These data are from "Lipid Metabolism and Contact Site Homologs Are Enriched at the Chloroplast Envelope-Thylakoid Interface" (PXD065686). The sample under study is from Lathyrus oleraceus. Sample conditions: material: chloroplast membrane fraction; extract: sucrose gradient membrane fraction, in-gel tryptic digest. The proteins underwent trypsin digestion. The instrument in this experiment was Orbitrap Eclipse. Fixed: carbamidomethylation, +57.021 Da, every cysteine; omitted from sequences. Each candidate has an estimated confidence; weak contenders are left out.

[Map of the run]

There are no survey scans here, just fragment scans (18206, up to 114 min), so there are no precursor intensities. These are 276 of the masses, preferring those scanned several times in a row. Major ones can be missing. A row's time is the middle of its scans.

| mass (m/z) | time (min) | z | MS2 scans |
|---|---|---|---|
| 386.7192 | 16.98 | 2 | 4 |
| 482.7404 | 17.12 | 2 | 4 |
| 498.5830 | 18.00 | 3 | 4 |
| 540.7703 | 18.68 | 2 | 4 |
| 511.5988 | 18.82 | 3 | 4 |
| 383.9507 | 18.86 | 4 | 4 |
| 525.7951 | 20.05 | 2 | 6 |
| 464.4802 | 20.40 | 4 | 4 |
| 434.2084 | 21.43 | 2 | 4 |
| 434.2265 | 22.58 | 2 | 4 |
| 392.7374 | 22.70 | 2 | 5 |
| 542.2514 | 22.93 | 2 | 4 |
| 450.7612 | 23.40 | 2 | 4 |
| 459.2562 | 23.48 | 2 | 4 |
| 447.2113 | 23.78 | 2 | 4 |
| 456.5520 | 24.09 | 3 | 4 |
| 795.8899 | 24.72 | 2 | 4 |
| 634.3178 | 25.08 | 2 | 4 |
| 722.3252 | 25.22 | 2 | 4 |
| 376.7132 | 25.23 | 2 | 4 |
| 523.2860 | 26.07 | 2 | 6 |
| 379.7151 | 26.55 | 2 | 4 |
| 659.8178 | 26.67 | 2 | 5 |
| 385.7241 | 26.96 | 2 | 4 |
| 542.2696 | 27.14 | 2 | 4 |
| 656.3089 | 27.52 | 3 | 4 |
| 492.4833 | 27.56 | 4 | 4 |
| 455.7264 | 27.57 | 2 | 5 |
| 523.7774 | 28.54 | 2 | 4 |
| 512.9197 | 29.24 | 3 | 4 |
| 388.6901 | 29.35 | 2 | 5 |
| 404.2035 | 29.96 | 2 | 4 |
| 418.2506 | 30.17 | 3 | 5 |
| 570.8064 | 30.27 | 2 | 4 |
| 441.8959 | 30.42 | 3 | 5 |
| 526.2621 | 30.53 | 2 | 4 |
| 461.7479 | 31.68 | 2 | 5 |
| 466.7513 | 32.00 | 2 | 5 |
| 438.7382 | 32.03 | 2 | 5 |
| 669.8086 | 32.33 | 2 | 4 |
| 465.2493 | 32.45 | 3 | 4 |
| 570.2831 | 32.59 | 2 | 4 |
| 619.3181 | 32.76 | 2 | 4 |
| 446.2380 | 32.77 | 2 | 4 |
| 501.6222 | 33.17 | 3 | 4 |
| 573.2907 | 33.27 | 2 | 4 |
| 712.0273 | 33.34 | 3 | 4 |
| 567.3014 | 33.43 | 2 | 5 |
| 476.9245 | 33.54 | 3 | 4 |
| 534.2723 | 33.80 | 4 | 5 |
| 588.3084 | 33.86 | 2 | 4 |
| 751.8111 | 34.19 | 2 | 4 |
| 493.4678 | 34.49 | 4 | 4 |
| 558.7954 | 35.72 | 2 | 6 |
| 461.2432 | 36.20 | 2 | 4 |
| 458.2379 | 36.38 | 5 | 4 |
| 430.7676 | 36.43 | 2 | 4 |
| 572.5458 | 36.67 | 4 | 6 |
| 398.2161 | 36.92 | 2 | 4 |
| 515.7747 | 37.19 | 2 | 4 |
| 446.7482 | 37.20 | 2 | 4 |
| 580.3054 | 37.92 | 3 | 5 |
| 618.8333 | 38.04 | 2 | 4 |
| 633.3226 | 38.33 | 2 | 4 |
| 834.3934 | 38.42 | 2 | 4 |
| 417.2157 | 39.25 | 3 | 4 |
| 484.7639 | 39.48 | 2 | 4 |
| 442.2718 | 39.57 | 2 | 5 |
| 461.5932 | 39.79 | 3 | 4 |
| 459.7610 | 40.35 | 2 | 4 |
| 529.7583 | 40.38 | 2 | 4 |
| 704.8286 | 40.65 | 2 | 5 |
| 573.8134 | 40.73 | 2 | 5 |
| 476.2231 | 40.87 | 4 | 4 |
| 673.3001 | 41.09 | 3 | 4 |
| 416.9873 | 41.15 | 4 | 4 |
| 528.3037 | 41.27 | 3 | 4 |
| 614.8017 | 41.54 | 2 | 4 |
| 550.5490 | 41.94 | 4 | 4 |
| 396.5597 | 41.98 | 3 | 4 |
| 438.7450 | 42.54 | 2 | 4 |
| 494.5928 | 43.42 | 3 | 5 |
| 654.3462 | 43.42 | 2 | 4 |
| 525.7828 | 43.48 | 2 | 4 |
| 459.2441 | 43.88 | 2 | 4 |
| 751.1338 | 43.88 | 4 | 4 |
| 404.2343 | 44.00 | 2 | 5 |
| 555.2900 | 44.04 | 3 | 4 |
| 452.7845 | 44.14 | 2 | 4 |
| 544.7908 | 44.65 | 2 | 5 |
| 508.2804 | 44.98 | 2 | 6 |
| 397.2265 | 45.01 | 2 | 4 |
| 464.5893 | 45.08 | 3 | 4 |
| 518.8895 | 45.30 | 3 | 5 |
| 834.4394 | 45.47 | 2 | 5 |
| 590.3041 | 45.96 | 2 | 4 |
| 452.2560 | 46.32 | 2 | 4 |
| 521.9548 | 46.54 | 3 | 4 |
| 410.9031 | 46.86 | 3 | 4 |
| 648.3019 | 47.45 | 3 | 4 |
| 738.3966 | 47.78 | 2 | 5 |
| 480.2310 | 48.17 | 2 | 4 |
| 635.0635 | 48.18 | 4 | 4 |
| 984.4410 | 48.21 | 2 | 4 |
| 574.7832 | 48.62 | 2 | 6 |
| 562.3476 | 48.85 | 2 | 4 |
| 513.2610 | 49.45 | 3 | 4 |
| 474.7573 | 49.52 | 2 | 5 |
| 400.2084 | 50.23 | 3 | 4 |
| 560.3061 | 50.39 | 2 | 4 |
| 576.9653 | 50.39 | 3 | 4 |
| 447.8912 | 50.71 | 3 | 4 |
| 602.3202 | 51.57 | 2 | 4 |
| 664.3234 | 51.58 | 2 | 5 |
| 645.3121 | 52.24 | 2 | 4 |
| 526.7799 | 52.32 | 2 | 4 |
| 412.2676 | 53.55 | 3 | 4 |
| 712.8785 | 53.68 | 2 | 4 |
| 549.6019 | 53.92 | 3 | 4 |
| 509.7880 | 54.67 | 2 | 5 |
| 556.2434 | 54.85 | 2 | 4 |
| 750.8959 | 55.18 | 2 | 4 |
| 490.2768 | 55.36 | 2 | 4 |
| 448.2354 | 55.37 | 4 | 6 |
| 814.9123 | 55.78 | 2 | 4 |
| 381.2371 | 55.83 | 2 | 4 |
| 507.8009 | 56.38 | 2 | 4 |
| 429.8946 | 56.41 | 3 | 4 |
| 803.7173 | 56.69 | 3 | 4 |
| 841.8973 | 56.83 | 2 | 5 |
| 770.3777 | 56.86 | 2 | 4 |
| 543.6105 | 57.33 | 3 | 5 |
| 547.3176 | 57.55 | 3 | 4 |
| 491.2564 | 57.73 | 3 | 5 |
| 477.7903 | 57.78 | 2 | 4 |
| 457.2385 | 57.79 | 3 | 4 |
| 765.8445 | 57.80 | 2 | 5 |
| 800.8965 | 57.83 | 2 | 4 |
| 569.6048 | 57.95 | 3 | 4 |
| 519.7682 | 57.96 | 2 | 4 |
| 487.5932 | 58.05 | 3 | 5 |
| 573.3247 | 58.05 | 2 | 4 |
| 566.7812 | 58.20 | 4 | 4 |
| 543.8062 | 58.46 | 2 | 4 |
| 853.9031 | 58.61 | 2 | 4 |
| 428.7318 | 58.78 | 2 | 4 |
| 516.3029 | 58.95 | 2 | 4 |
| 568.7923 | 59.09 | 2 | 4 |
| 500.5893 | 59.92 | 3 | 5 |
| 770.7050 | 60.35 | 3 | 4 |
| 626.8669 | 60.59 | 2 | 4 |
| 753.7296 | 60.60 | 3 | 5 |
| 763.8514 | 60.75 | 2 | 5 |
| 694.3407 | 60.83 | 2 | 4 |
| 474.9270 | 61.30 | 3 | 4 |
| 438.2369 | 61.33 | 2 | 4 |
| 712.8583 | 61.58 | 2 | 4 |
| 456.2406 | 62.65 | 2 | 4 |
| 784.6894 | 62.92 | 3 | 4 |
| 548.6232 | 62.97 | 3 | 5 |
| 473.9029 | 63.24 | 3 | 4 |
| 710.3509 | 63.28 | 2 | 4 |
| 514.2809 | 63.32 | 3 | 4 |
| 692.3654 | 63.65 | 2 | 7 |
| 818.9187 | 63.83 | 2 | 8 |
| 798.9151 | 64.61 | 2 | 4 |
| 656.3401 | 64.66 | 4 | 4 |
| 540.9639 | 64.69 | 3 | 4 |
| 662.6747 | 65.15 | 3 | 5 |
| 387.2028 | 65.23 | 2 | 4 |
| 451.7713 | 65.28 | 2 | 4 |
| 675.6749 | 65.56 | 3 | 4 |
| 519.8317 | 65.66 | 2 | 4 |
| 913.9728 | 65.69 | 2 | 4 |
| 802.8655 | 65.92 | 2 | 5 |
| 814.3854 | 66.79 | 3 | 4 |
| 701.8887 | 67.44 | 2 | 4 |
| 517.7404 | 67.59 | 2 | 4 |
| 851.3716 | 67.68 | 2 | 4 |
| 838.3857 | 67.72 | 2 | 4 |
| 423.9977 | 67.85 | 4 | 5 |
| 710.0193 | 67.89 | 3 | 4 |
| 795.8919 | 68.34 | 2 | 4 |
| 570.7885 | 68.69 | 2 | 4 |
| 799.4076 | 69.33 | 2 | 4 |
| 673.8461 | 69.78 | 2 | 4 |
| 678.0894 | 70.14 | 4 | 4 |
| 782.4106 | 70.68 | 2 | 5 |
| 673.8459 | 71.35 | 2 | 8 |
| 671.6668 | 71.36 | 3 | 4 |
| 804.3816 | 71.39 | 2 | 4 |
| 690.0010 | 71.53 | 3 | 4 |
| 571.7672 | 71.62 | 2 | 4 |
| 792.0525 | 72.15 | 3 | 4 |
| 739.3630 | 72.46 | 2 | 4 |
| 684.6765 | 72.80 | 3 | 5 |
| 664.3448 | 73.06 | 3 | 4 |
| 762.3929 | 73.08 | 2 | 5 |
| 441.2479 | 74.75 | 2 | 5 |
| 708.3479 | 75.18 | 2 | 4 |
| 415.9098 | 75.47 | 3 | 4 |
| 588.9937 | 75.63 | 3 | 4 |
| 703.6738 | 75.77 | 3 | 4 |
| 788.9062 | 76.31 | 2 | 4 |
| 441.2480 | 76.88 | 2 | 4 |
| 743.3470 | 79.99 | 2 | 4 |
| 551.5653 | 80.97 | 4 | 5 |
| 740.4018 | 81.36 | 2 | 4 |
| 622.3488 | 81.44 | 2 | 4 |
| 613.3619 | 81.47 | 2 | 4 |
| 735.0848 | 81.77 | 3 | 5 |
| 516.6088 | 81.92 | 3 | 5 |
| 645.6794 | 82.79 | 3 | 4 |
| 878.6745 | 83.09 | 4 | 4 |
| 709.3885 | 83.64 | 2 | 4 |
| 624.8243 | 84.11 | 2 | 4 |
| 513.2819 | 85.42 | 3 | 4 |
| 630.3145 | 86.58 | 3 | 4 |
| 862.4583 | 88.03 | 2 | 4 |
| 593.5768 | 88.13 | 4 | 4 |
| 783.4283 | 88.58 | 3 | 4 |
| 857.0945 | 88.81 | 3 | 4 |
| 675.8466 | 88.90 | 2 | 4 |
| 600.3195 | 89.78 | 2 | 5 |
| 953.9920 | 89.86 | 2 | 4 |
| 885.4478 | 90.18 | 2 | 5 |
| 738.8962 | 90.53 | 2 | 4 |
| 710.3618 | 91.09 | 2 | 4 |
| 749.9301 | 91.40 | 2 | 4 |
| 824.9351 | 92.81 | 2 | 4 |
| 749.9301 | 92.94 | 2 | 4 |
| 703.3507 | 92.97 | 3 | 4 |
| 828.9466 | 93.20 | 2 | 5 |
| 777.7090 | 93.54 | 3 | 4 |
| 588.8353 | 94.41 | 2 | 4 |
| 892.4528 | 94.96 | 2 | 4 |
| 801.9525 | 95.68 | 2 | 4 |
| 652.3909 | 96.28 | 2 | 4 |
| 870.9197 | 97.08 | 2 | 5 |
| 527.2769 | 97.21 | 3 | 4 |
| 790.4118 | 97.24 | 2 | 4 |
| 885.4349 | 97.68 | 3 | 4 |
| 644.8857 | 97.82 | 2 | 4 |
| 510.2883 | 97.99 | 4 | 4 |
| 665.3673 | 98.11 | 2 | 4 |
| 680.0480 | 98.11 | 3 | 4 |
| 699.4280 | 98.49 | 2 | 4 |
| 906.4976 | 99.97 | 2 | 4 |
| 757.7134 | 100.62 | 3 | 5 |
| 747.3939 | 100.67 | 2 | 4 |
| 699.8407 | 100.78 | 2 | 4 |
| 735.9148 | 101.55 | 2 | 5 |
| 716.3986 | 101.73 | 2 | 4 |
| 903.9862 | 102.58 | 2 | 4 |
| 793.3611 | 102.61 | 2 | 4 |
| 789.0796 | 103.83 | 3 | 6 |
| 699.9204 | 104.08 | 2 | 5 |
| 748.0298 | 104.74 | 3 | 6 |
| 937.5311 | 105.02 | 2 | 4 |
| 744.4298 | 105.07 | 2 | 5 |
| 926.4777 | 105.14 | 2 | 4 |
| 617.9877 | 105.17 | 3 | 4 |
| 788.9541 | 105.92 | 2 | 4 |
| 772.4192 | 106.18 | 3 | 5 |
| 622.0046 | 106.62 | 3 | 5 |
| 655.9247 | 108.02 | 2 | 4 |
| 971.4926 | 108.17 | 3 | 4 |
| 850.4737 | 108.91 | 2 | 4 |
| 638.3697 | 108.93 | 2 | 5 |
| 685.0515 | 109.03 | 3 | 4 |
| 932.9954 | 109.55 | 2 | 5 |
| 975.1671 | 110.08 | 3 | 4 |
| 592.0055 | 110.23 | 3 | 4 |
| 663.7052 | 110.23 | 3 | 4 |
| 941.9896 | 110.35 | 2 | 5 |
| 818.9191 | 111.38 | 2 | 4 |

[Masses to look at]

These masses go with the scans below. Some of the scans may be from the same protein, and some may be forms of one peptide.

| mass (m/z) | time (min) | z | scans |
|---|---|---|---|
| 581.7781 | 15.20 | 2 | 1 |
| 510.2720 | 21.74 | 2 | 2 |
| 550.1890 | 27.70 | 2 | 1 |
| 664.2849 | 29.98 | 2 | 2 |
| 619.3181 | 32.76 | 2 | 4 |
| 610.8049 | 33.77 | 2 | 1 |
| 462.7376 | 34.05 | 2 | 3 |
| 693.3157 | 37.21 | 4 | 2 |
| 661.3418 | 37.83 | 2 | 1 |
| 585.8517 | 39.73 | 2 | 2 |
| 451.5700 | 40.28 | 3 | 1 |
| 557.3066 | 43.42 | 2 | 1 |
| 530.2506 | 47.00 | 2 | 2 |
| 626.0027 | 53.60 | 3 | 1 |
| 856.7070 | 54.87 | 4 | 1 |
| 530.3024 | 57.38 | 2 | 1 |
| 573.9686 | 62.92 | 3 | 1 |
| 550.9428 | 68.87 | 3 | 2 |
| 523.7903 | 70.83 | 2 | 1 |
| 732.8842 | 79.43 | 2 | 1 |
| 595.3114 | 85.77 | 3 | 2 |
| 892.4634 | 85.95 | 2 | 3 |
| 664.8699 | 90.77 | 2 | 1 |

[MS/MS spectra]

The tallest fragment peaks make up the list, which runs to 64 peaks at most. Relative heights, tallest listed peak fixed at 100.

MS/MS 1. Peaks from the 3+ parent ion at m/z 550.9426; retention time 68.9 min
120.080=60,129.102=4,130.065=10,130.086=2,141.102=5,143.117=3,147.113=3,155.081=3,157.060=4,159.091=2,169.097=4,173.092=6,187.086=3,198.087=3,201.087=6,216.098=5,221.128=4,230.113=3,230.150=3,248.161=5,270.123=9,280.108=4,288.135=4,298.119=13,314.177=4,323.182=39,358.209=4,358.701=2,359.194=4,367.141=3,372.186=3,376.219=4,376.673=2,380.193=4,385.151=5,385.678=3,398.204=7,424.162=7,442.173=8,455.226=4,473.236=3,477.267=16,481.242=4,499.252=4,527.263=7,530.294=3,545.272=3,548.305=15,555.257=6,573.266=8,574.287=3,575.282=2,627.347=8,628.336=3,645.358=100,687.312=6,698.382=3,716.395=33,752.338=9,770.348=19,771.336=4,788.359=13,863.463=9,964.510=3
Candidate sequences:
  EWSGINTFAPATQTK (confidence 99%)
Annotation: 120.08 (immonium F), 129.10 (y1-H2O), 130.09 (y1-NH3), 141.10 (internal AP-CO), 147.11 (y1), 155.08 (internal AT-H2O), 159.09 (immonium W), 169.10 (internal AP), 173.09 (internal AT), 198.09 (internal NT-H2O), 216.10 (internal NT), 230.11 (internal TQ), 230.15 (y2-H2O), 248.16 (y2), 288.14 (a2), 298.12 (b2-H2O), 314.18 (y6-H2O++), 323.18 (y6++), 358.21 (y3-H2O), 358.70 (y7++), 359.19 (y3-NH3), 372.19 (internal SGIN), 376.22 (y3), 385.15 (b3-H2O), 398.20 (internal PATQ), 442.17 (b4-H2O), 477.27 (y4), 499.25 (internal PATQT), 530.29 (y5-H2O), 545.27 (precursor-NH3+++), 548.31 (y5), 555.26 (b5-H2O), 573.27 (b5), 627.35 (y6-H2O), 628.34 (y6-NH3), 645.36 (y6), 687.31 (b6), 698.38 (y7-H2O), 716.40 (y7), 770.35 (b7-H2O), 771.34 (b7-NH3), 788.36 (b7), 863.46 (y8), 964.51 (y9)

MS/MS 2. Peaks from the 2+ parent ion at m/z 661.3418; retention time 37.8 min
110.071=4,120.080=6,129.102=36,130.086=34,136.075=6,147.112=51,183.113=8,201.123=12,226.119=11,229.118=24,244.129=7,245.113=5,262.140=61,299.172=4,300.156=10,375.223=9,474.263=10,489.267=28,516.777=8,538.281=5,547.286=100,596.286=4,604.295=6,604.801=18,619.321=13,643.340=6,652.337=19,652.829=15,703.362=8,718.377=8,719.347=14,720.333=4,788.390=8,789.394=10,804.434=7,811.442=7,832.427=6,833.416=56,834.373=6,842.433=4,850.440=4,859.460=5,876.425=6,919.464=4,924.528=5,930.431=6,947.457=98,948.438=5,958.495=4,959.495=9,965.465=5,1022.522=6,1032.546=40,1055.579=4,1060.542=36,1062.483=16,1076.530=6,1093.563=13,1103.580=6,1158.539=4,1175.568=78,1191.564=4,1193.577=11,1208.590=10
Candidate sequences:
  LDAYRVDNLDK (confidence 99%)
Annotation: 129.10 (y1-H2O), 130.09 (y1-NH3), 136.08 (immonium Y), 147.11 (y1), 201.12 (a2), 229.12 (b2), 244.13 (y2-H2O), 245.11 (y2-NH3), 262.14 (y2), 300.16 (b3), 375.22 (y3), 489.27 (y4), 538.28 (y9-H2O++), 547.29 (y9++), 596.29 (y10-NH3++), 604.30 (y5), 604.80 (y10++), 619.32 (b5), 652.34 (precursor-H2O++), 652.83 (precursor-NH3++), 703.36 (y6), 833.42 (b7), 842.43 (y7-NH3), 859.46 (y7), 919.46 (a8), 930.43 (b8-NH3), 947.46 (b8), 1022.52 (y8), 1032.55 (a9), 1060.54 (b9), 1076.53 (y9-NH3), 1093.56 (y9), 1158.54 (b10-NH3), 1175.57 (b10), 1191.56 (y10-NH3), 1208.59 (y10)

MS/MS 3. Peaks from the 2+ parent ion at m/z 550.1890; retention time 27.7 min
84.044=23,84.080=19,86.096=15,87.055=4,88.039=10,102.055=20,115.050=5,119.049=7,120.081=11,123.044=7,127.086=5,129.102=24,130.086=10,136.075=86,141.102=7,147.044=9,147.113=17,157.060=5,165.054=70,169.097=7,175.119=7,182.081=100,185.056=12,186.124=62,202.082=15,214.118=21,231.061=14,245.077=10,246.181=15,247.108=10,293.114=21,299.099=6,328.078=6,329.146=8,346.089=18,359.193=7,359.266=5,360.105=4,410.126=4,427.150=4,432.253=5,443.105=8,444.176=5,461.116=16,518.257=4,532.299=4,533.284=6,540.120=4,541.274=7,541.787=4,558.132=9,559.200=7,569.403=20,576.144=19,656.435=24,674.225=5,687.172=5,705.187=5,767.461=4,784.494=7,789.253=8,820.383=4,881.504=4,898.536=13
Candidate sequences:
  NVDDDDDEY (confidence 90%)
Annotation: 84.04 (immonium E-H2O), 87.06 (a1), 88.04 (immonium D), 102.06 (immonium E), 136.08 (immonium Y), 182.08 (y1), 186.12 (a2), 214.12 (b2), 293.11 (y2-H2O), 329.15 (b3), 346.09 (internal DDD), 360.11 (internal DDE), 427.15 (b4-NH3), 444.18 (b4), 461.12 (internal DDDD), 559.20 (b5), 674.23 (b6), 789.25 (b7)
Probable co-eluting peptide: SNNQSPLIVK/2 at m/z 550.31, with 147.11 (y1), 202.08 (b2), 246.18 (y2), 359.27 (y3), 569.40 (y5), 656.44 (y6), 784.49 (y7), 898.54 (y8)

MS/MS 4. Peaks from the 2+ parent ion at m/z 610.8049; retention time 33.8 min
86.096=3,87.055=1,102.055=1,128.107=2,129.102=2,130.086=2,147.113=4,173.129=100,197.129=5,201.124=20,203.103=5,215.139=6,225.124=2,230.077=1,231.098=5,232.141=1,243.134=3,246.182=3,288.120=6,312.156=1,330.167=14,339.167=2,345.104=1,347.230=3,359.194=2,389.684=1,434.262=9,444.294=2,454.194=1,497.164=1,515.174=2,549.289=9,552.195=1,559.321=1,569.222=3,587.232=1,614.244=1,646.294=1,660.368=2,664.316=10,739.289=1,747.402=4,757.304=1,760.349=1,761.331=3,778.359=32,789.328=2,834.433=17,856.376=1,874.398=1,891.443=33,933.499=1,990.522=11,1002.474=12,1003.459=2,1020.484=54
Candidate sequences:
  SIELNDDSTVK (confidence 99%)
Annotation: 86.10 (immonium L/I), 87.06 (immonium N), 102.06 (immonium E), 129.10 (y1-H2O), 130.09 (y1-NH3), 147.11 (y1), 173.13 (a2), 201.12 (b2), 215.14 (internal IE-CO), 225.12 (internal IE-H2O), 230.08 (internal ND), 243.13 (internal IE), 246.18 (y2), 312.16 (b3-H2O), 330.17 (b3), 345.10 (internal NDD), 347.23 (y3), 389.68 (y7++), 434.26 (y4), 549.29 (y5), 664.32 (y6), 760.35 (y7-H2O), 761.33 (y7-NH3), 778.36 (y7), 856.38 (b8-H2O), 891.44 (y8), 1002.47 (y9-H2O), 1003.46 (y9-NH3), 1020.48 (y9)

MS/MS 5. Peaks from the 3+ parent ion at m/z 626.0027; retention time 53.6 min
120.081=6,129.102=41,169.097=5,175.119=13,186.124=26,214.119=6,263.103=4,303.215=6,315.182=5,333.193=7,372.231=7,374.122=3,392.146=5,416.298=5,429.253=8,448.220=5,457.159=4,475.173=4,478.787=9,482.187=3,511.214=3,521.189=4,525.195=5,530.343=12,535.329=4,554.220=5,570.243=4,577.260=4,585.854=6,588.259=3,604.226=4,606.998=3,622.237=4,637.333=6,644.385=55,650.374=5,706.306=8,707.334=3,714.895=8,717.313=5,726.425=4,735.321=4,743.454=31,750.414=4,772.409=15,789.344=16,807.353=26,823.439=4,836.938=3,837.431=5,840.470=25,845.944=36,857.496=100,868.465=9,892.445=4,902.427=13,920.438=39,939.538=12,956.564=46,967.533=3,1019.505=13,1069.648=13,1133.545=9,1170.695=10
Candidate sequences:
  GKFDEETLVNVNNIKR (confidence 99%)
Annotation: 120.08 (immonium F), 169.10 (b2-NH3), 175.12 (y1), 186.12 (b2), 214.12 (internal VN), 263.10 (internal FD), 303.22 (y2), 315.18 (b3-H2O), 333.19 (b3), 372.23 (y6++), 374.12 (internal DEE), 392.15 (internal FDE), 416.30 (y3), 429.25 (y7++), 448.22 (b4), 478.79 (y8++), 521.19 (internal FDEE), 530.34 (y4), 535.33 (y9++), 577.26 (b5), 585.85 (y10++), 607.00 (y15+++), 644.39 (y5), 650.37 (y11++), 706.31 (b6), 714.90 (y12++), 726.43 (y6-NH3), 743.45 (y6), 772.41 (y13++), 789.34 (b7-H2O), 807.35 (b7), 836.94 (y14-H2O++), 837.43 (y14-NH3++), 840.47 (y7-NH3), 845.94 (y14++), 857.50 (y7), 892.45 (a8), 902.43 (b8-H2O), 920.44 (b8), 939.54 (y8-NH3), 956.56 (y8), 1019.51 (b9), 1069.65 (y9), 1133.55 (b10), 1170.70 (y10)

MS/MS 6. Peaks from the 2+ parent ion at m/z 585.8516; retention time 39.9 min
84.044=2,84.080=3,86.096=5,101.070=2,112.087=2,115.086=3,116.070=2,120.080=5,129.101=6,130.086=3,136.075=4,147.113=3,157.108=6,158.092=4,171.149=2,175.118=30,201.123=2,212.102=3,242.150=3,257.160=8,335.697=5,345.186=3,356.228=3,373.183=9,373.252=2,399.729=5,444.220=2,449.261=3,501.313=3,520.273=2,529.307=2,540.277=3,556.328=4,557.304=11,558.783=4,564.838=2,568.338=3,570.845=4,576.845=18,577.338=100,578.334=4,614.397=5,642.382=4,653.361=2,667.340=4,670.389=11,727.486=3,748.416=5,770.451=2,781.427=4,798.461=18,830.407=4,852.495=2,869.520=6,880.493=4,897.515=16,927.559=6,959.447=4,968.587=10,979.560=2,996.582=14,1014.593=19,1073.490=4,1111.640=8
Candidate sequences:
  RSEALLQVVR (confidence 99%)
Annotation: 84.04 (immonium E-H2O), 86.10 (immonium L/I), 101.07 (immonium Q), 112.09 (immonium R-NH3), 157.11 (y1-H2O), 158.09 (y1-NH3), 175.12 (y1), 242.15 (internal LQ), 257.16 (y2-NH3), 335.70 (b6++), 345.19 (a3), 356.23 (y3-NH3), 373.18 (b3), 373.25 (y3), 399.73 (b7++), 444.22 (b4), 449.26 (b8++), 501.31 (y4), 529.31 (a5), 540.28 (b5-NH3), 557.30 (b5), 576.85 (precursor-H2O++), 577.34 (precursor-NH3++), 614.40 (y5), 653.36 (b6-NH3), 670.39 (b6), 727.49 (y6), 781.43 (b7-NH3), 869.52 (a8), 880.49 (b8-NH3), 897.52 (b8), 927.56 (y8), 968.59 (a9), 979.56 (b9-NH3), 996.58 (b9), 1014.59 (y9)

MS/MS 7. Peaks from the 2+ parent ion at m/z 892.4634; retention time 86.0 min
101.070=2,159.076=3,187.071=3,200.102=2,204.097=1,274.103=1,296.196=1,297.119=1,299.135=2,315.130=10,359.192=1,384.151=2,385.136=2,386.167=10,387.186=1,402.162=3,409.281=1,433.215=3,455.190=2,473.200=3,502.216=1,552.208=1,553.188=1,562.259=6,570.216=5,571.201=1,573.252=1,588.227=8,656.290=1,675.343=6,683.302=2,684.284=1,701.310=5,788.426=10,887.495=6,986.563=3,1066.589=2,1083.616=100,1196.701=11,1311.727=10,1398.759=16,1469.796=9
Candidate sequences:
  DAQASDIPVVLIENSGR (confidence 99%)
Annotation: 101.07 (immonium Q), 159.08 (a2), 187.07 (b2), 200.10 (internal AQ), 274.10 (internal ASD), 296.20 (internal PVV), 297.12 (b3-H2O), 315.13 (b3), 386.17 (b4), 387.19 (internal ASDI), 402.16 (internal QASD), 409.28 (internal IPVV), 433.22 (y4), 455.19 (b5-H2O), 473.20 (b5), 562.26 (y5), 570.22 (b6-H2O), 571.20 (b6-NH3), 588.23 (b6), 675.34 (y6), 683.30 (b7-H2O), 684.28 (b7-NH3), 701.31 (b7), 788.43 (y7), 887.50 (y8), 986.56 (y9), 1066.59 (y10-NH3), 1083.62 (y10), 1196.70 (y11), 1311.73 (y12), 1398.76 (y13), 1469.80 (y14)

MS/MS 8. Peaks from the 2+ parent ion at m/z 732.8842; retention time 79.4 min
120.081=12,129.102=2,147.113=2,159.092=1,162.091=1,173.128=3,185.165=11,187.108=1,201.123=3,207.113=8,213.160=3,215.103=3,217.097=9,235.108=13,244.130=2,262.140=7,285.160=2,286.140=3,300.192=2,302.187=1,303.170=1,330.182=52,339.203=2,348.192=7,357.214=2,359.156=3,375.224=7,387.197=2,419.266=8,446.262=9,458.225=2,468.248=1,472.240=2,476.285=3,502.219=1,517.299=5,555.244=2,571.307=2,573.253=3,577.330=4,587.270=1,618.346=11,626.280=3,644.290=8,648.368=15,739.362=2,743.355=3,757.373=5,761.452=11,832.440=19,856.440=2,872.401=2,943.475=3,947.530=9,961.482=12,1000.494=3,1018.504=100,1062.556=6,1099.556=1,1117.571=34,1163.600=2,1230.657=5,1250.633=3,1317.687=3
Candidate sequences:
  FSLVGEVDTAAIDK (confidence 99%)
Annotation: 120.08 (immonium F), 129.10 (y1-H2O), 147.11 (y1), 173.13 (internal SL-CO), 185.17 (internal LV-CO), 187.11 (internal VD-CO), 201.12 (internal SL), 207.11 (a2), 213.16 (internal LV), 215.10 (internal VD), 217.10 (b2-H2O), 235.11 (b2), 244.13 (y2-H2O), 262.14 (y2), 286.14 (internal VGE), 300.19 (internal SLV), 330.18 (b3-H2O), 348.19 (b3), 357.21 (y3-H2O), 359.16 (internal DTAA), 375.22 (y3), 446.26 (y4), 472.24 (y9-H2O++), 517.30 (y5), 618.35 (y6), 832.44 (y8), 943.48 (y9-H2O), 961.48 (y9), 1000.49 (y10-H2O), 1018.50 (y10), 1099.56 (y11-H2O), 1117.57 (y11), 1230.66 (y12), 1317.69 (y13)

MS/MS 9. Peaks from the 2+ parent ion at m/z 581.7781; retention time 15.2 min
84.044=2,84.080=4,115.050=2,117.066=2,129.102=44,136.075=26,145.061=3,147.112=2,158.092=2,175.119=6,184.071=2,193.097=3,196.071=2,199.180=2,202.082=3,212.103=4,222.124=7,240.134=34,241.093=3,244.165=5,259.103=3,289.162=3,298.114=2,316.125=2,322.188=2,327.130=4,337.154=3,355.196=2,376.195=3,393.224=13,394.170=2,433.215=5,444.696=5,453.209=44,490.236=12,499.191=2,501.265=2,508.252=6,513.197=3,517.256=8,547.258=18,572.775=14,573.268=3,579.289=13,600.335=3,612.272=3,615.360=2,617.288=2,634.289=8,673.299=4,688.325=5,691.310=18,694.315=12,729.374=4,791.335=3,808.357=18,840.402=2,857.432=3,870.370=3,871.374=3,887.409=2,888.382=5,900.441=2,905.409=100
Candidate sequences:
  EKPNDADAFR (confidence 99%)
Annotation: 84.04 (immonium E-H2O), 84.08 (immonium K-NH3), 158.09 (y1-NH3), 175.12 (y1), 212.10 (internal PN), 240.13 (b2-H2O), 322.19 (y2), 327.13 (internal PND), 355.20 (b3), 376.20 (y3-NH3), 393.22 (y3), 444.70 (y8-NH3++), 453.21 (y8++), 490.24 (y4-H2O), 508.25 (y4), 513.20 (internal PNDAD), 517.26 (y9++), 572.78 (precursor-H2O++), 573.27 (precursor-NH3++), 579.29 (y5), 694.32 (y6), 791.34 (y7-NH3), 808.36 (y7), 888.38 (y8-NH3), 905.41 (y8)
Probable co-eluting peptide: NKDTTGAAQQEVEQPK/3 at m/z 581.96, with 147.11 (y1), 244.17 (y2), 501.27 (y4), 600.34 (y5), 617.29 (b6), 688.33 (b7), 729.37 (y6), 857.43 (y7)

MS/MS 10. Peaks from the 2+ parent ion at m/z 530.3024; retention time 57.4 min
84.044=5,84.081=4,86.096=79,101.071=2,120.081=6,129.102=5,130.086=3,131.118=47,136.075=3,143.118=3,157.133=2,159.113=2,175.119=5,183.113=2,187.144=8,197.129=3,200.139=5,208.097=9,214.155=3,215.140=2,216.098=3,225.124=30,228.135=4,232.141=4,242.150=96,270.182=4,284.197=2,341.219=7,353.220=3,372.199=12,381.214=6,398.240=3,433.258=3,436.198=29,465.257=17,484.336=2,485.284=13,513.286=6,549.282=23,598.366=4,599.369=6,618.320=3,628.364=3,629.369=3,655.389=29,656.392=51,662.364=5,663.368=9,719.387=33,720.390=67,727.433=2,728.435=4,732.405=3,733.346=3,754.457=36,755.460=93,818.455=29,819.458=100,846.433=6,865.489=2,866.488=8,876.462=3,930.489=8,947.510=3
Candidate sequences:
  LQVGLLGM[Oxidation]GR (confidence 99%)
Annotation: 84.04 (immonium Q-NH3), 86.10 (immonium L/I), 101.07 (immonium Q), 175.12 (y1), 214.16 (a2), 225.12 (b2-NH3), 232.14 (y2), 242.15 (b2), 270.18 (internal VGL), 284.20 (internal GLL), 341.22 (b3), 372.20 (y4-CH4SO), 381.21 (b4-NH3), 398.24 (b4), 436.20 (y4), 485.28 (y5-CH4SO), 549.28 (y5), 598.37 (y6-CH4SO), 655.39 (y7-CH4SO), 662.36 (y6), 719.39 (y7), 754.46 (y8-CH4SO), 818.46 (y8)

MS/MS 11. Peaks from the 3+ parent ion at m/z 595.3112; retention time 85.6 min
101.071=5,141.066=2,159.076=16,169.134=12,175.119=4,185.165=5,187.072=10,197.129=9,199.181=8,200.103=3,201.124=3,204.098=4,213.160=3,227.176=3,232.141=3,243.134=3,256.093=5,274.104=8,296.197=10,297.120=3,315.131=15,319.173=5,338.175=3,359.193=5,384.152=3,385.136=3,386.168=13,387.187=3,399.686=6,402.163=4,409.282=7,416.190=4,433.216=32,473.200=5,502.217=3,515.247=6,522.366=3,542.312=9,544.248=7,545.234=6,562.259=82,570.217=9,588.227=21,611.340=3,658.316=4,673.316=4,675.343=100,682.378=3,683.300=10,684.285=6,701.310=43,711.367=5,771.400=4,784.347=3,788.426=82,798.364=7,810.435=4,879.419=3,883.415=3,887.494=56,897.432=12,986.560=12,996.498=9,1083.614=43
The same neutral mass as scan 7, in a different charge state and at about the same time. Shared peaks include scan 7's b7, y4, y5, y6, y7, y8, y9 and y10.
Candidate sequences:
  DAQASDIPVVLIENSGR (confidence 99%)
Annotation: 101.07 (immonium Q), 159.08 (a2), 169.13 (internal PV-CO), 175.12 (y1), 185.17 (internal VL-CO), 187.07 (b2), 197.13 (internal PV), 199.18 (internal LI-CO), 200.10 (internal AQ), 213.16 (internal VL), 227.18 (internal LI), 232.14 (y2), 243.13 (internal IE), 256.09 (internal ASD-H2O), 274.10 (internal ASD), 296.20 (internal PVV), 297.12 (b3-H2O), 315.13 (b3), 319.17 (y3), 338.18 (y6++), 386.17 (b4), 387.19 (internal ASDI), 402.16 (internal QASD), 409.28 (internal IPVV), 416.19 (y4-NH3), 433.22 (y4), 473.20 (b5), 522.37 (internal PVVLI), 542.31 (y10++), 544.25 (y5-H2O), 545.23 (y5-NH3), 562.26 (y5), 570.22 (b6-H2O), 588.23 (b6), 658.32 (y6-NH3), 673.32 (a7), 675.34 (y6), 683.30 (b7-H2O), 684.29 (b7-NH3), 701.31 (b7), 771.40 (y7-NH3), 788.43 (y7), 798.36 (b8), 879.42 (b9-H2O), 887.49 (y8), 897.43 (b9), 986.56 (y9), 996.50 (b10), 1083.61 (y10)

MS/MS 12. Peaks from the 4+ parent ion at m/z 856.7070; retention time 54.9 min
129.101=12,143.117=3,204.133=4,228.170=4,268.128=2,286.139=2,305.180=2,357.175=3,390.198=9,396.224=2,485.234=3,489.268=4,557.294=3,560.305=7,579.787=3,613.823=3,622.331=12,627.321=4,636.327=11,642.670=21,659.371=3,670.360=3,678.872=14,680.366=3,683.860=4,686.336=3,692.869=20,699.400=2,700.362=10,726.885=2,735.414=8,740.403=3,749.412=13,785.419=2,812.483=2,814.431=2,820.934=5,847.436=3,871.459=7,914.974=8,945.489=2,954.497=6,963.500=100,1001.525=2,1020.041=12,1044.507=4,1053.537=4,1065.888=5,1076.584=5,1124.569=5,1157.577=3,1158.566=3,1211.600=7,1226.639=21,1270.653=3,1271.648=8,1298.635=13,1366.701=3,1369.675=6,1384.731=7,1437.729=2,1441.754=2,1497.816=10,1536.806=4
Candidate sequences: no confident match

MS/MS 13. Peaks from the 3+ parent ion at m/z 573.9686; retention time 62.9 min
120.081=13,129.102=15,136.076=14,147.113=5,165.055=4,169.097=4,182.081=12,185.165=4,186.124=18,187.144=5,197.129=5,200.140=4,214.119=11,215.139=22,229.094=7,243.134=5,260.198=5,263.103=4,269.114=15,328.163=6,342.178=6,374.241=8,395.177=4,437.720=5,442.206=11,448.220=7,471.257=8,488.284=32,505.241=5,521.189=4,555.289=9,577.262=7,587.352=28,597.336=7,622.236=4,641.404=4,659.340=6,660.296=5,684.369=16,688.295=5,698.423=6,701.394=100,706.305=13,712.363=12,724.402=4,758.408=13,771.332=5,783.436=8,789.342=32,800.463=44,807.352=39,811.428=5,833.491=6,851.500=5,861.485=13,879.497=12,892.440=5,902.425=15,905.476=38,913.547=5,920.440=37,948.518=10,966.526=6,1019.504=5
Relative to scan 5, this peptide measures about 156.10 Da lighter. Recurring here: that scan's b2, b4, b5, b6, b7, b8 and b9. Moved by the same mass: scan 5's y2 to 147.11 (y1 here), y3 to 260.20 (y2 here), y4 to 374.24 (y3 here), y5 to 488.28 (y4 here), y6 to 587.35 (y5 here).
Candidate sequences:
  GKFDEETLVNVNNIK (confidence 99%)
Annotation: 120.08 (immonium F), 129.10 (y1-H2O), 147.11 (y1), 169.10 (b2-NH3), 186.12 (b2), 187.14 (internal TL-CO), 197.13 (internal TL-H2O), 214.12 (internal VN), 215.14 (internal TL), 229.09 (internal NN), 260.20 (y2), 263.10 (internal FD), 328.16 (internal NVN), 342.18 (internal NNI), 374.24 (y3), 395.18 (b7-H2O++), 442.21 (internal NVNN), 448.22 (b4), 471.26 (y4-NH3), 488.28 (y4), 521.19 (internal FDEE), 577.26 (b5), 587.35 (y5), 684.37 (y6-NH3), 688.30 (b6-H2O), 701.39 (y6), 706.31 (b6), 783.44 (y7-NH3), 789.34 (b7-H2O), 800.46 (y7), 807.35 (b7), 892.44 (a8), 902.43 (b8-H2O), 913.55 (y8), 920.44 (b8), 1019.50 (b9)

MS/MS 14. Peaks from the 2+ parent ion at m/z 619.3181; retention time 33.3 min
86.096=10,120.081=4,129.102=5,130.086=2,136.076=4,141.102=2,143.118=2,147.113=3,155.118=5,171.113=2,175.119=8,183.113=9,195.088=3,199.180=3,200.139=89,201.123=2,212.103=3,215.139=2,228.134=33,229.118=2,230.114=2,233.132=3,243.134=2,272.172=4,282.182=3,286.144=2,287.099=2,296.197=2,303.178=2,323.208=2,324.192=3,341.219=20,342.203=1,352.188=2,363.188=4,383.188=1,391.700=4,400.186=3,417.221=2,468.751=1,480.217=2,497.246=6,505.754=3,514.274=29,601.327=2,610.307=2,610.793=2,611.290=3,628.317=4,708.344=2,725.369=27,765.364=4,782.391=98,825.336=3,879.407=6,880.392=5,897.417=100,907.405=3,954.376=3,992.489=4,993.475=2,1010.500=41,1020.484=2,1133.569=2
Candidate sequences:
  NLIDGPNPNQR (confidence 99%)
Annotation: 86.10 (immonium L/I), 175.12 (y1), 200.14 (a2), 201.12 (internal ID-CO), 212.10 (internal PN), 228.13 (b2), 229.12 (internal ID), 303.18 (y2), 323.21 (b3-H2O), 324.19 (b3-NH3), 341.22 (b3), 342.20 (internal LID), 363.19 (y6++), 383.19 (y7-NH3++), 391.70 (y7++), 417.22 (y3), 497.25 (y4-NH3), 505.75 (y9++), 514.27 (y4), 610.31 (precursor-H2O++), 611.29 (y5-NH3), 628.32 (y5), 708.34 (y6-NH3), 725.37 (y6), 765.36 (y7-NH3), 782.39 (y7), 879.41 (y8-H2O), 880.39 (y8-NH3), 897.42 (y8), 992.49 (y9-H2O), 993.48 (y9-NH3), 1010.50 (y9)

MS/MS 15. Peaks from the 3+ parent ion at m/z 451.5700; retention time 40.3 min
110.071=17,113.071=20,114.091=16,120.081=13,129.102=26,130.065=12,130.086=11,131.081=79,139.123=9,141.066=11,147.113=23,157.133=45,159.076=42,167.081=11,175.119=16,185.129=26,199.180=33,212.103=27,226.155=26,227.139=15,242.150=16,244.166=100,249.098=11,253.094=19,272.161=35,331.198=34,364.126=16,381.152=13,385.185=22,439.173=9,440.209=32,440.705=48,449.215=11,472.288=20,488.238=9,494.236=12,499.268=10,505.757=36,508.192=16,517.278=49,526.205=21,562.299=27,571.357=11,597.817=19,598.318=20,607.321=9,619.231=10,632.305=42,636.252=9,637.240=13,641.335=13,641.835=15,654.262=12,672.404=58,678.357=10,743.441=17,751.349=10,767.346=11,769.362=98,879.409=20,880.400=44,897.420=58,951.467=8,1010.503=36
Candidate sequences:
  ASALIQHDWSPK (confidence 99%)
Annotation: 110.07 (immonium H), 129.10 (y1-H2O), 130.09 (y1-NH3), 131.08 (a2), 141.07 (b2-H2O), 147.11 (y1), 157.13 (internal AL-CO), 159.08 (b2), 185.13 (internal AL), 212.10 (b3-H2O), 226.16 (y2-H2O), 227.14 (y2-NH3), 242.15 (internal IQ), 244.17 (y2), 253.09 (internal HD), 272.16 (internal SAL), 331.20 (y3), 381.15 (internal QHD), 385.19 (y6++), 439.17 (internal HDW), 440.21 (y7-H2O++), 440.71 (y7-NH3++), 449.22 (y7++), 494.24 (internal IQHD), 499.27 (y4-H2O), 505.76 (y8++), 517.28 (y4), 526.21 (internal HDWS), 562.30 (y9++), 597.82 (y10++), 598.32 (y10++ M+1), 632.31 (y5), 641.34 (y11++), 641.84 (y11++ M+1), 751.35 (y6-H2O), 769.36 (y6), 879.41 (y7-H2O), 880.40 (y7-NH3), 897.42 (y7), 1010.50 (y8)

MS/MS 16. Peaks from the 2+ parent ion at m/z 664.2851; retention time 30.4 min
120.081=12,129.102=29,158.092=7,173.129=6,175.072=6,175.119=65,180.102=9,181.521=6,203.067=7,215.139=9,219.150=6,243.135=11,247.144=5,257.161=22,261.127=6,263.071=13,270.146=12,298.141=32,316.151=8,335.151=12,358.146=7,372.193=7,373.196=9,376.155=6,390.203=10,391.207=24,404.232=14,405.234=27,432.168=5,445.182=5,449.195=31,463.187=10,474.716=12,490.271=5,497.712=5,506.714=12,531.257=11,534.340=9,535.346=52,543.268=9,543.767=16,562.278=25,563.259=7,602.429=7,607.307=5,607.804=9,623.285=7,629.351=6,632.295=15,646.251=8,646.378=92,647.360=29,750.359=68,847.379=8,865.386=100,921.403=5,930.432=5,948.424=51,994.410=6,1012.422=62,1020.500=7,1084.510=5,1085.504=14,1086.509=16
Candidate sequences:
  DSIM[Oxidation]DSTLNCR (confidence 99%)
Annotation: 158.09 (y1-NH3), 175.07 (a2), 175.12 (y1), 203.07 (b2), 215.14 (internal TL), 261.13 (internal IM[Oxidation]), 263.07 (internal M[Oxidation]D), 298.14 (b3-H2O), 316.15 (b3), 335.15 (y2), 376.16 (internal IM[Oxidation]D), 432.17 (y3-NH3), 449.20 (y3), 463.19 (b4), 474.72 (y8-CH4SO++), 497.71 (y8-H2O++), 506.71 (y8++), 531.26 (y9-CH4SO++), 562.28 (y4), 563.26 (y9++), 750.36 (y6), 847.38 (y7-H2O), 865.39 (y7), 948.42 (y8-CH4SO), 994.41 (y8-H2O), 1012.42 (y8)

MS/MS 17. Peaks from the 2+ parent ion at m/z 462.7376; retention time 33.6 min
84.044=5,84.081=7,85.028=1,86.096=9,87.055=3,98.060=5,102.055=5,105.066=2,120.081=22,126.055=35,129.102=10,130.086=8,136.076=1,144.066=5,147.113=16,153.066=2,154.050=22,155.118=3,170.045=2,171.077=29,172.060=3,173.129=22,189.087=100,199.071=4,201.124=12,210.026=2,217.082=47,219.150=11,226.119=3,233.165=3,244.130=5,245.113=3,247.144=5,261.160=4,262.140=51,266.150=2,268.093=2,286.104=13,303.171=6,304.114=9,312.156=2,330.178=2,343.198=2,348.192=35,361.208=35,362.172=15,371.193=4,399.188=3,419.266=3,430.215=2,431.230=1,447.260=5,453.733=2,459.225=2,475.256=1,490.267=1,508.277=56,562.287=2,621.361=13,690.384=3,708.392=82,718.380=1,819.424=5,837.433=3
Candidate sequences:
  SESIFVDK (confidence 99%)
Annotation: 84.04 (immonium E-H2O), 84.08 (immonium K-NH3), 86.10 (immonium L/I), 102.06 (immonium E), 120.08 (immonium F), 129.10 (y1-H2O), 130.09 (y1-NH3), 147.11 (y1), 173.13 (internal SI-CO), 189.09 (a2), 199.07 (b2-H2O), 201.12 (internal SI), 217.08 (b2), 219.15 (internal FV-CO), 233.17 (internal IF-CO), 244.13 (y2-H2O), 245.11 (y2-NH3), 247.14 (internal FV), 261.16 (internal IF), 262.14 (y2), 286.10 (b3-H2O), 304.11 (b3), 343.20 (y3-H2O), 348.19 (internal SIF), 361.21 (y3), 362.17 (internal FVD), 399.19 (b4-H2O), 447.26 (internal SIFV), 453.73 (precursor-H2O++), 475.26 (internal IFVD), 490.27 (y4-H2O), 508.28 (y4), 621.36 (y5), 690.38 (y6-H2O), 708.39 (y6), 819.42 (y7-H2O), 837.43 (y7)

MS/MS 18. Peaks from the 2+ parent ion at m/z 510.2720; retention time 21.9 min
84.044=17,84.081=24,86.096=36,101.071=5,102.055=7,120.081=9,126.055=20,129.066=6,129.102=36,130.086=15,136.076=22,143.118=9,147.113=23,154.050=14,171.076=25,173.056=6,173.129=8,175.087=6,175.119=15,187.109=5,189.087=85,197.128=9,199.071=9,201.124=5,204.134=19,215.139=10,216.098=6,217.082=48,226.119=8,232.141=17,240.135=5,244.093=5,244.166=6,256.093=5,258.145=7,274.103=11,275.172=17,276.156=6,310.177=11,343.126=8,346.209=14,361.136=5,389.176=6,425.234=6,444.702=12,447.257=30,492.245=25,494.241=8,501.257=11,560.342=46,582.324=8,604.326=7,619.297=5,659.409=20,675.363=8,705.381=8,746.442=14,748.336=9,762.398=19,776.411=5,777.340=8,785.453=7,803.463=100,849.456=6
Candidate sequences:
  SEGSVLTAAGK (confidence 99%)
Annotation: 84.04 (immonium E-H2O), 84.08 (immonium K-NH3), 86.10 (immonium L/I), 101.07 (internal AG-CO), 102.06 (immonium E), 129.07 (internal AG), 129.10 (y1-H2O), 130.09 (y1-NH3), 147.11 (y1), 187.11 (y2-NH3), 189.09 (a2), 197.13 (internal LT-H2O), 199.07 (b2-H2O), 204.13 (y2), 215.14 (internal LT), 217.08 (b2), 256.09 (b3-H2O), 258.15 (y3-NH3), 274.10 (b3), 275.17 (y3), 343.13 (b4-H2O), 346.21 (y4), 361.14 (b4), 447.26 (y5), 560.34 (y6), 659.41 (y7), 746.44 (y8), 785.45 (y9-H2O), 803.46 (y9)

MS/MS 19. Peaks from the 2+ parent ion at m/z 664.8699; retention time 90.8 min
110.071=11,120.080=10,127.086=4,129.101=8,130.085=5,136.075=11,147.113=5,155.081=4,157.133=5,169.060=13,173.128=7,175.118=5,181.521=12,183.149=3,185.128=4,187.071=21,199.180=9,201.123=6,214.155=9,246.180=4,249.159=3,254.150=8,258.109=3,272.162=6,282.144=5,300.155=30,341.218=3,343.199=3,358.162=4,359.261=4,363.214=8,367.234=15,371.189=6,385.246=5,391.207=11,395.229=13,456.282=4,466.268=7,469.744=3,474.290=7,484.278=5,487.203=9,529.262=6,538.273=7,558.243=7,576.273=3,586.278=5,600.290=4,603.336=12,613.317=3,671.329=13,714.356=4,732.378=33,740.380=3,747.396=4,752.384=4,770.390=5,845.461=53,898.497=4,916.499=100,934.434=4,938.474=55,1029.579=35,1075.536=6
Candidate sequences:
  EGLIALEEDLVK (confidence 99%)
Annotation: 129.10 (y1-H2O), 130.09 (y1-NH3), 147.11 (y1), 157.13 (internal IA-CO), 169.06 (b2-H2O), 185.13 (internal IA), 187.07 (b2), 246.18 (y2), 272.16 (a3), 282.14 (b3-H2O), 300.16 (b3), 358.16 (internal EDL), 359.26 (y3), 395.23 (b4-H2O), 456.28 (y4-H2O), 466.27 (b5-H2O), 474.29 (y4), 484.28 (b5), 487.20 (internal LEED), 603.34 (y5), 714.36 (y6-H2O), 732.38 (y6), 845.46 (y7), 898.50 (y8-H2O), 916.50 (y8), 1029.58 (y9)

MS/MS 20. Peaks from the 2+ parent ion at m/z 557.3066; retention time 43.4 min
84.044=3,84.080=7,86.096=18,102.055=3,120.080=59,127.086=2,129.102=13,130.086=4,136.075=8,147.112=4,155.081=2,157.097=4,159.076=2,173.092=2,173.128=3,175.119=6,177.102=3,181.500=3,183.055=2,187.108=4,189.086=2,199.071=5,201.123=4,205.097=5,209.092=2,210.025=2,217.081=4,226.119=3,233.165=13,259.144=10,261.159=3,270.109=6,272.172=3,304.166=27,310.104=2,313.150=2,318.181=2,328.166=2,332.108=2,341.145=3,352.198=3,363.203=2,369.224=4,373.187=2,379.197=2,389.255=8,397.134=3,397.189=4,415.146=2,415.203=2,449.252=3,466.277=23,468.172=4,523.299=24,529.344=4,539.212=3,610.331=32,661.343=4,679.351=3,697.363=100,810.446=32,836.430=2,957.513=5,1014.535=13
Candidate sequences:
  VGFISSGPPPR (confidence 99%)
Annotation: 86.10 (immonium L/I), 120.08 (immonium F), 127.09 (internal GP-CO), 129.10 (a2), 155.08 (internal GP), 157.10 (b2), 173.13 (internal IS-CO), 175.12 (y1), 177.10 (internal GF-CO), 201.12 (internal IS), 205.10 (internal GF), 233.17 (internal FI-CO), 261.16 (internal FI), 272.17 (y2), 304.17 (b3), 318.18 (internal GFI), 352.20 (y3-NH3), 369.22 (y3), 449.25 (y4-NH3), 466.28 (y4), 523.30 (y5), 610.33 (y6), 679.35 (y7-H2O), 697.36 (y7), 810.45 (y8), 957.51 (y9), 1014.54 (y10)

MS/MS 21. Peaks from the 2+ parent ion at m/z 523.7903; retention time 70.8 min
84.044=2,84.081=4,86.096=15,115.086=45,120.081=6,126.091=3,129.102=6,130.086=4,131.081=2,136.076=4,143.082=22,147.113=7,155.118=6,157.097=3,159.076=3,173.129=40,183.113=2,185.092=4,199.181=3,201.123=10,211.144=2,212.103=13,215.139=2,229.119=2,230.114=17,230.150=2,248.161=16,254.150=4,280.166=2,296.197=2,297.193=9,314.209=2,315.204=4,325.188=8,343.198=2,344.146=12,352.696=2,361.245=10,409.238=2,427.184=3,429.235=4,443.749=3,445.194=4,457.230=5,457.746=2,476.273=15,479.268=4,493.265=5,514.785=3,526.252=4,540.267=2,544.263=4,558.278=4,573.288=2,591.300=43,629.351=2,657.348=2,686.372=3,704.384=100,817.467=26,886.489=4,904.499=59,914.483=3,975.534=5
Candidate sequences:
  AASLLDDLTK (confidence 99%)
Annotation: 84.08 (immonium K-NH3), 86.10 (immonium L/I), 115.09 (a2), 129.10 (y1-H2O), 130.09 (y1-NH3), 131.08 (internal AS-CO), 143.08 (b2), 147.11 (y1), 159.08 (internal AS), 173.13 (internal SL-CO), 183.11 (internal SL-H2O), 201.12 (internal SL), 212.10 (b3-H2O), 215.14 (internal LT), 229.12 (internal LD), 230.11 (b3), 230.15 (y2-H2O), 248.16 (y2), 296.20 (internal SLL-H2O), 314.21 (internal SLL), 315.20 (a4), 325.19 (b4-H2O), 343.20 (b4), 344.15 (internal LDD), 352.70 (y6++), 361.25 (y3), 409.24 (y7++), 429.24 (internal SLLD), 443.75 (y8-H2O++), 445.19 (internal DDLT), 457.23 (internal LLDD), 476.27 (y4), 479.27 (y9-H2O++), 514.79 (precursor-H2O++), 573.29 (y5-H2O), 591.30 (y5), 686.37 (y6-H2O), 704.38 (y6), 817.47 (y7), 886.49 (y8-H2O), 904.50 (y8), 975.53 (y9)

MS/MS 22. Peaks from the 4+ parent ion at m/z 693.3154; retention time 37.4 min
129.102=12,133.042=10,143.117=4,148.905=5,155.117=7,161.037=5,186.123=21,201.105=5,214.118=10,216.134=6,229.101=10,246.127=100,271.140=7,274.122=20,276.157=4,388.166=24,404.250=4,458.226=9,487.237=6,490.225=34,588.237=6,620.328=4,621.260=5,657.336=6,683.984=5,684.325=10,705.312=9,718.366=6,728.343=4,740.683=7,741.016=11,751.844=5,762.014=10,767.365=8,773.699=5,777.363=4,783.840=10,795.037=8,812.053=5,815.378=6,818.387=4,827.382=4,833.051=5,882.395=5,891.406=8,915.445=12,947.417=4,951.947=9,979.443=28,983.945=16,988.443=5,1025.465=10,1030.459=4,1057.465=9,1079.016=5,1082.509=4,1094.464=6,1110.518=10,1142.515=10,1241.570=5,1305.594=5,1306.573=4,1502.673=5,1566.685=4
Candidate sequences: unassigned

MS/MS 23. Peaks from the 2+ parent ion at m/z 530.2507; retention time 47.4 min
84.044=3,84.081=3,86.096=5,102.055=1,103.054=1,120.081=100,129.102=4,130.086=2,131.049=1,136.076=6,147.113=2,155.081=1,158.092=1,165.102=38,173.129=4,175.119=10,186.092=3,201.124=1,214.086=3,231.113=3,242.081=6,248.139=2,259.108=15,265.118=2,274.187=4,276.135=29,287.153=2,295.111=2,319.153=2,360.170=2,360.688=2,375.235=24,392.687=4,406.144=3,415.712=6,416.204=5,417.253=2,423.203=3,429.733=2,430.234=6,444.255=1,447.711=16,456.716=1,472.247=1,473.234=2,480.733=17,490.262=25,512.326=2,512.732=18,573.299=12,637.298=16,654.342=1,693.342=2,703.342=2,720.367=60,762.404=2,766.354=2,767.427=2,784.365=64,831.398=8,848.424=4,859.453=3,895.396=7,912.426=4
Candidate sequences: not identified

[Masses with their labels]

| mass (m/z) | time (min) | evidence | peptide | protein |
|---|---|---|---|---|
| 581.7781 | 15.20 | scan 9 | EKPNDADAFR | Uncharacterized protein (A0A9D5A003) |
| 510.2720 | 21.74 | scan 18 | SEGSVLTAAGK | Myelin-associated oligodendrocyte basic protein (A0A9D5ATV1) |
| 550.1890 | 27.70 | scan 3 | NVDDDDDEY | Transmembrane protein (A0A9D4XA49) |
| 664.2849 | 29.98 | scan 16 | DSIM[Oxidation]DSTLNCR | GDCST |
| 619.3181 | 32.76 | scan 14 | NLIDGPNPNQR | TOC34 |
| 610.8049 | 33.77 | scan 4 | SIELNDDSTVK | Phytoene dehydrogenase (A0A9D4WQ12) |
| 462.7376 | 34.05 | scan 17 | SESIFVDK | TOC34 |
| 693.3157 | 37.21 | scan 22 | no label | - |
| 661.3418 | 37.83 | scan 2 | LDAYRVDNLDK | TOC34 |
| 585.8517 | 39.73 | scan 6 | RSEALLQVVR | TOC34 |
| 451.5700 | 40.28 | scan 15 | ASALIQHDWSPK | Uncharacterized protein (A0A9D4XIS5) |
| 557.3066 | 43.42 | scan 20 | VGFISSGPPPR | GDCST |
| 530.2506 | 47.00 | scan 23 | no label | - |
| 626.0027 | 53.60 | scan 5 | GKFDEETLVNVNNIKR | Myelin-associated oligodendrocyte basic protein (A0A9D5ATV1) |
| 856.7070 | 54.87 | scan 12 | no label | - |
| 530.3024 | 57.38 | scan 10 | LQVGLLGM[Oxidation]GR | Myelin-associated oligodendrocyte basic protein (A0A9D5ATV1) |
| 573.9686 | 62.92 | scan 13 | GKFDEETLVNVNNIK | Myelin-associated oligodendrocyte basic protein (A0A9D5ATV1) |
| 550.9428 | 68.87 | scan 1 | EWSGINTFAPATQTK | TOC34 |
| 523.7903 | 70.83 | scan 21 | AASLLDDLTK | Uncharacterized protein (A0A9D5A003) |
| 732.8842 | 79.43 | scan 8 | FSLVGEVDTAAIDK | Uncharacterized protein (A0A9D4XIS5) |
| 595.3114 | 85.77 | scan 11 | DAQASDIPVVLIENSGR | TOC34 |
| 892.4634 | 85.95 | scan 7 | DAQASDIPVVLIENSGR | TOC34 |
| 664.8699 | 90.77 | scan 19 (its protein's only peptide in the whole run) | EGLIALEEDLVK | serine--tRNA ligase (A0A9D4WMQ7) (rests on one peptide) |

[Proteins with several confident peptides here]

- Scans 1, 2, 6, 7, 11, 14 and 17: 6 peptides of Translocase of chloroplast 34 (TOC34, Q41009). These scans cover residues 10-24, 129-139, 181-190, 198-214 and 247-265 of its 310 residues.
- Scans 5, 10, 13 and 18: 4 peptides of Myelin-associated oligodendrocyte basic protein (KIW84_030383, A0A9D5ATV1). These scans cover residues 188-198, 204-213 and 281-296 of its 381 residues.
- Scans 8 and 15: 2 peptides of Uncharacterized protein (KIW84_043896, A0A9D4XIS5). These scans cover residues 237-248 and 251-264 of its 276 residues.
- Scans 9 and 21: 2 peptides of Uncharacterized protein (KIW84_076871, A0A9D5A003). These scans cover residues 222-241 of its 436 residues.
- Scans 16 and 20: 2 peptides of Aminomethyltransferase, mitochondrial (GDCST, P49364). These scans cover residues 66-76 and 326-336 of its 408 residues.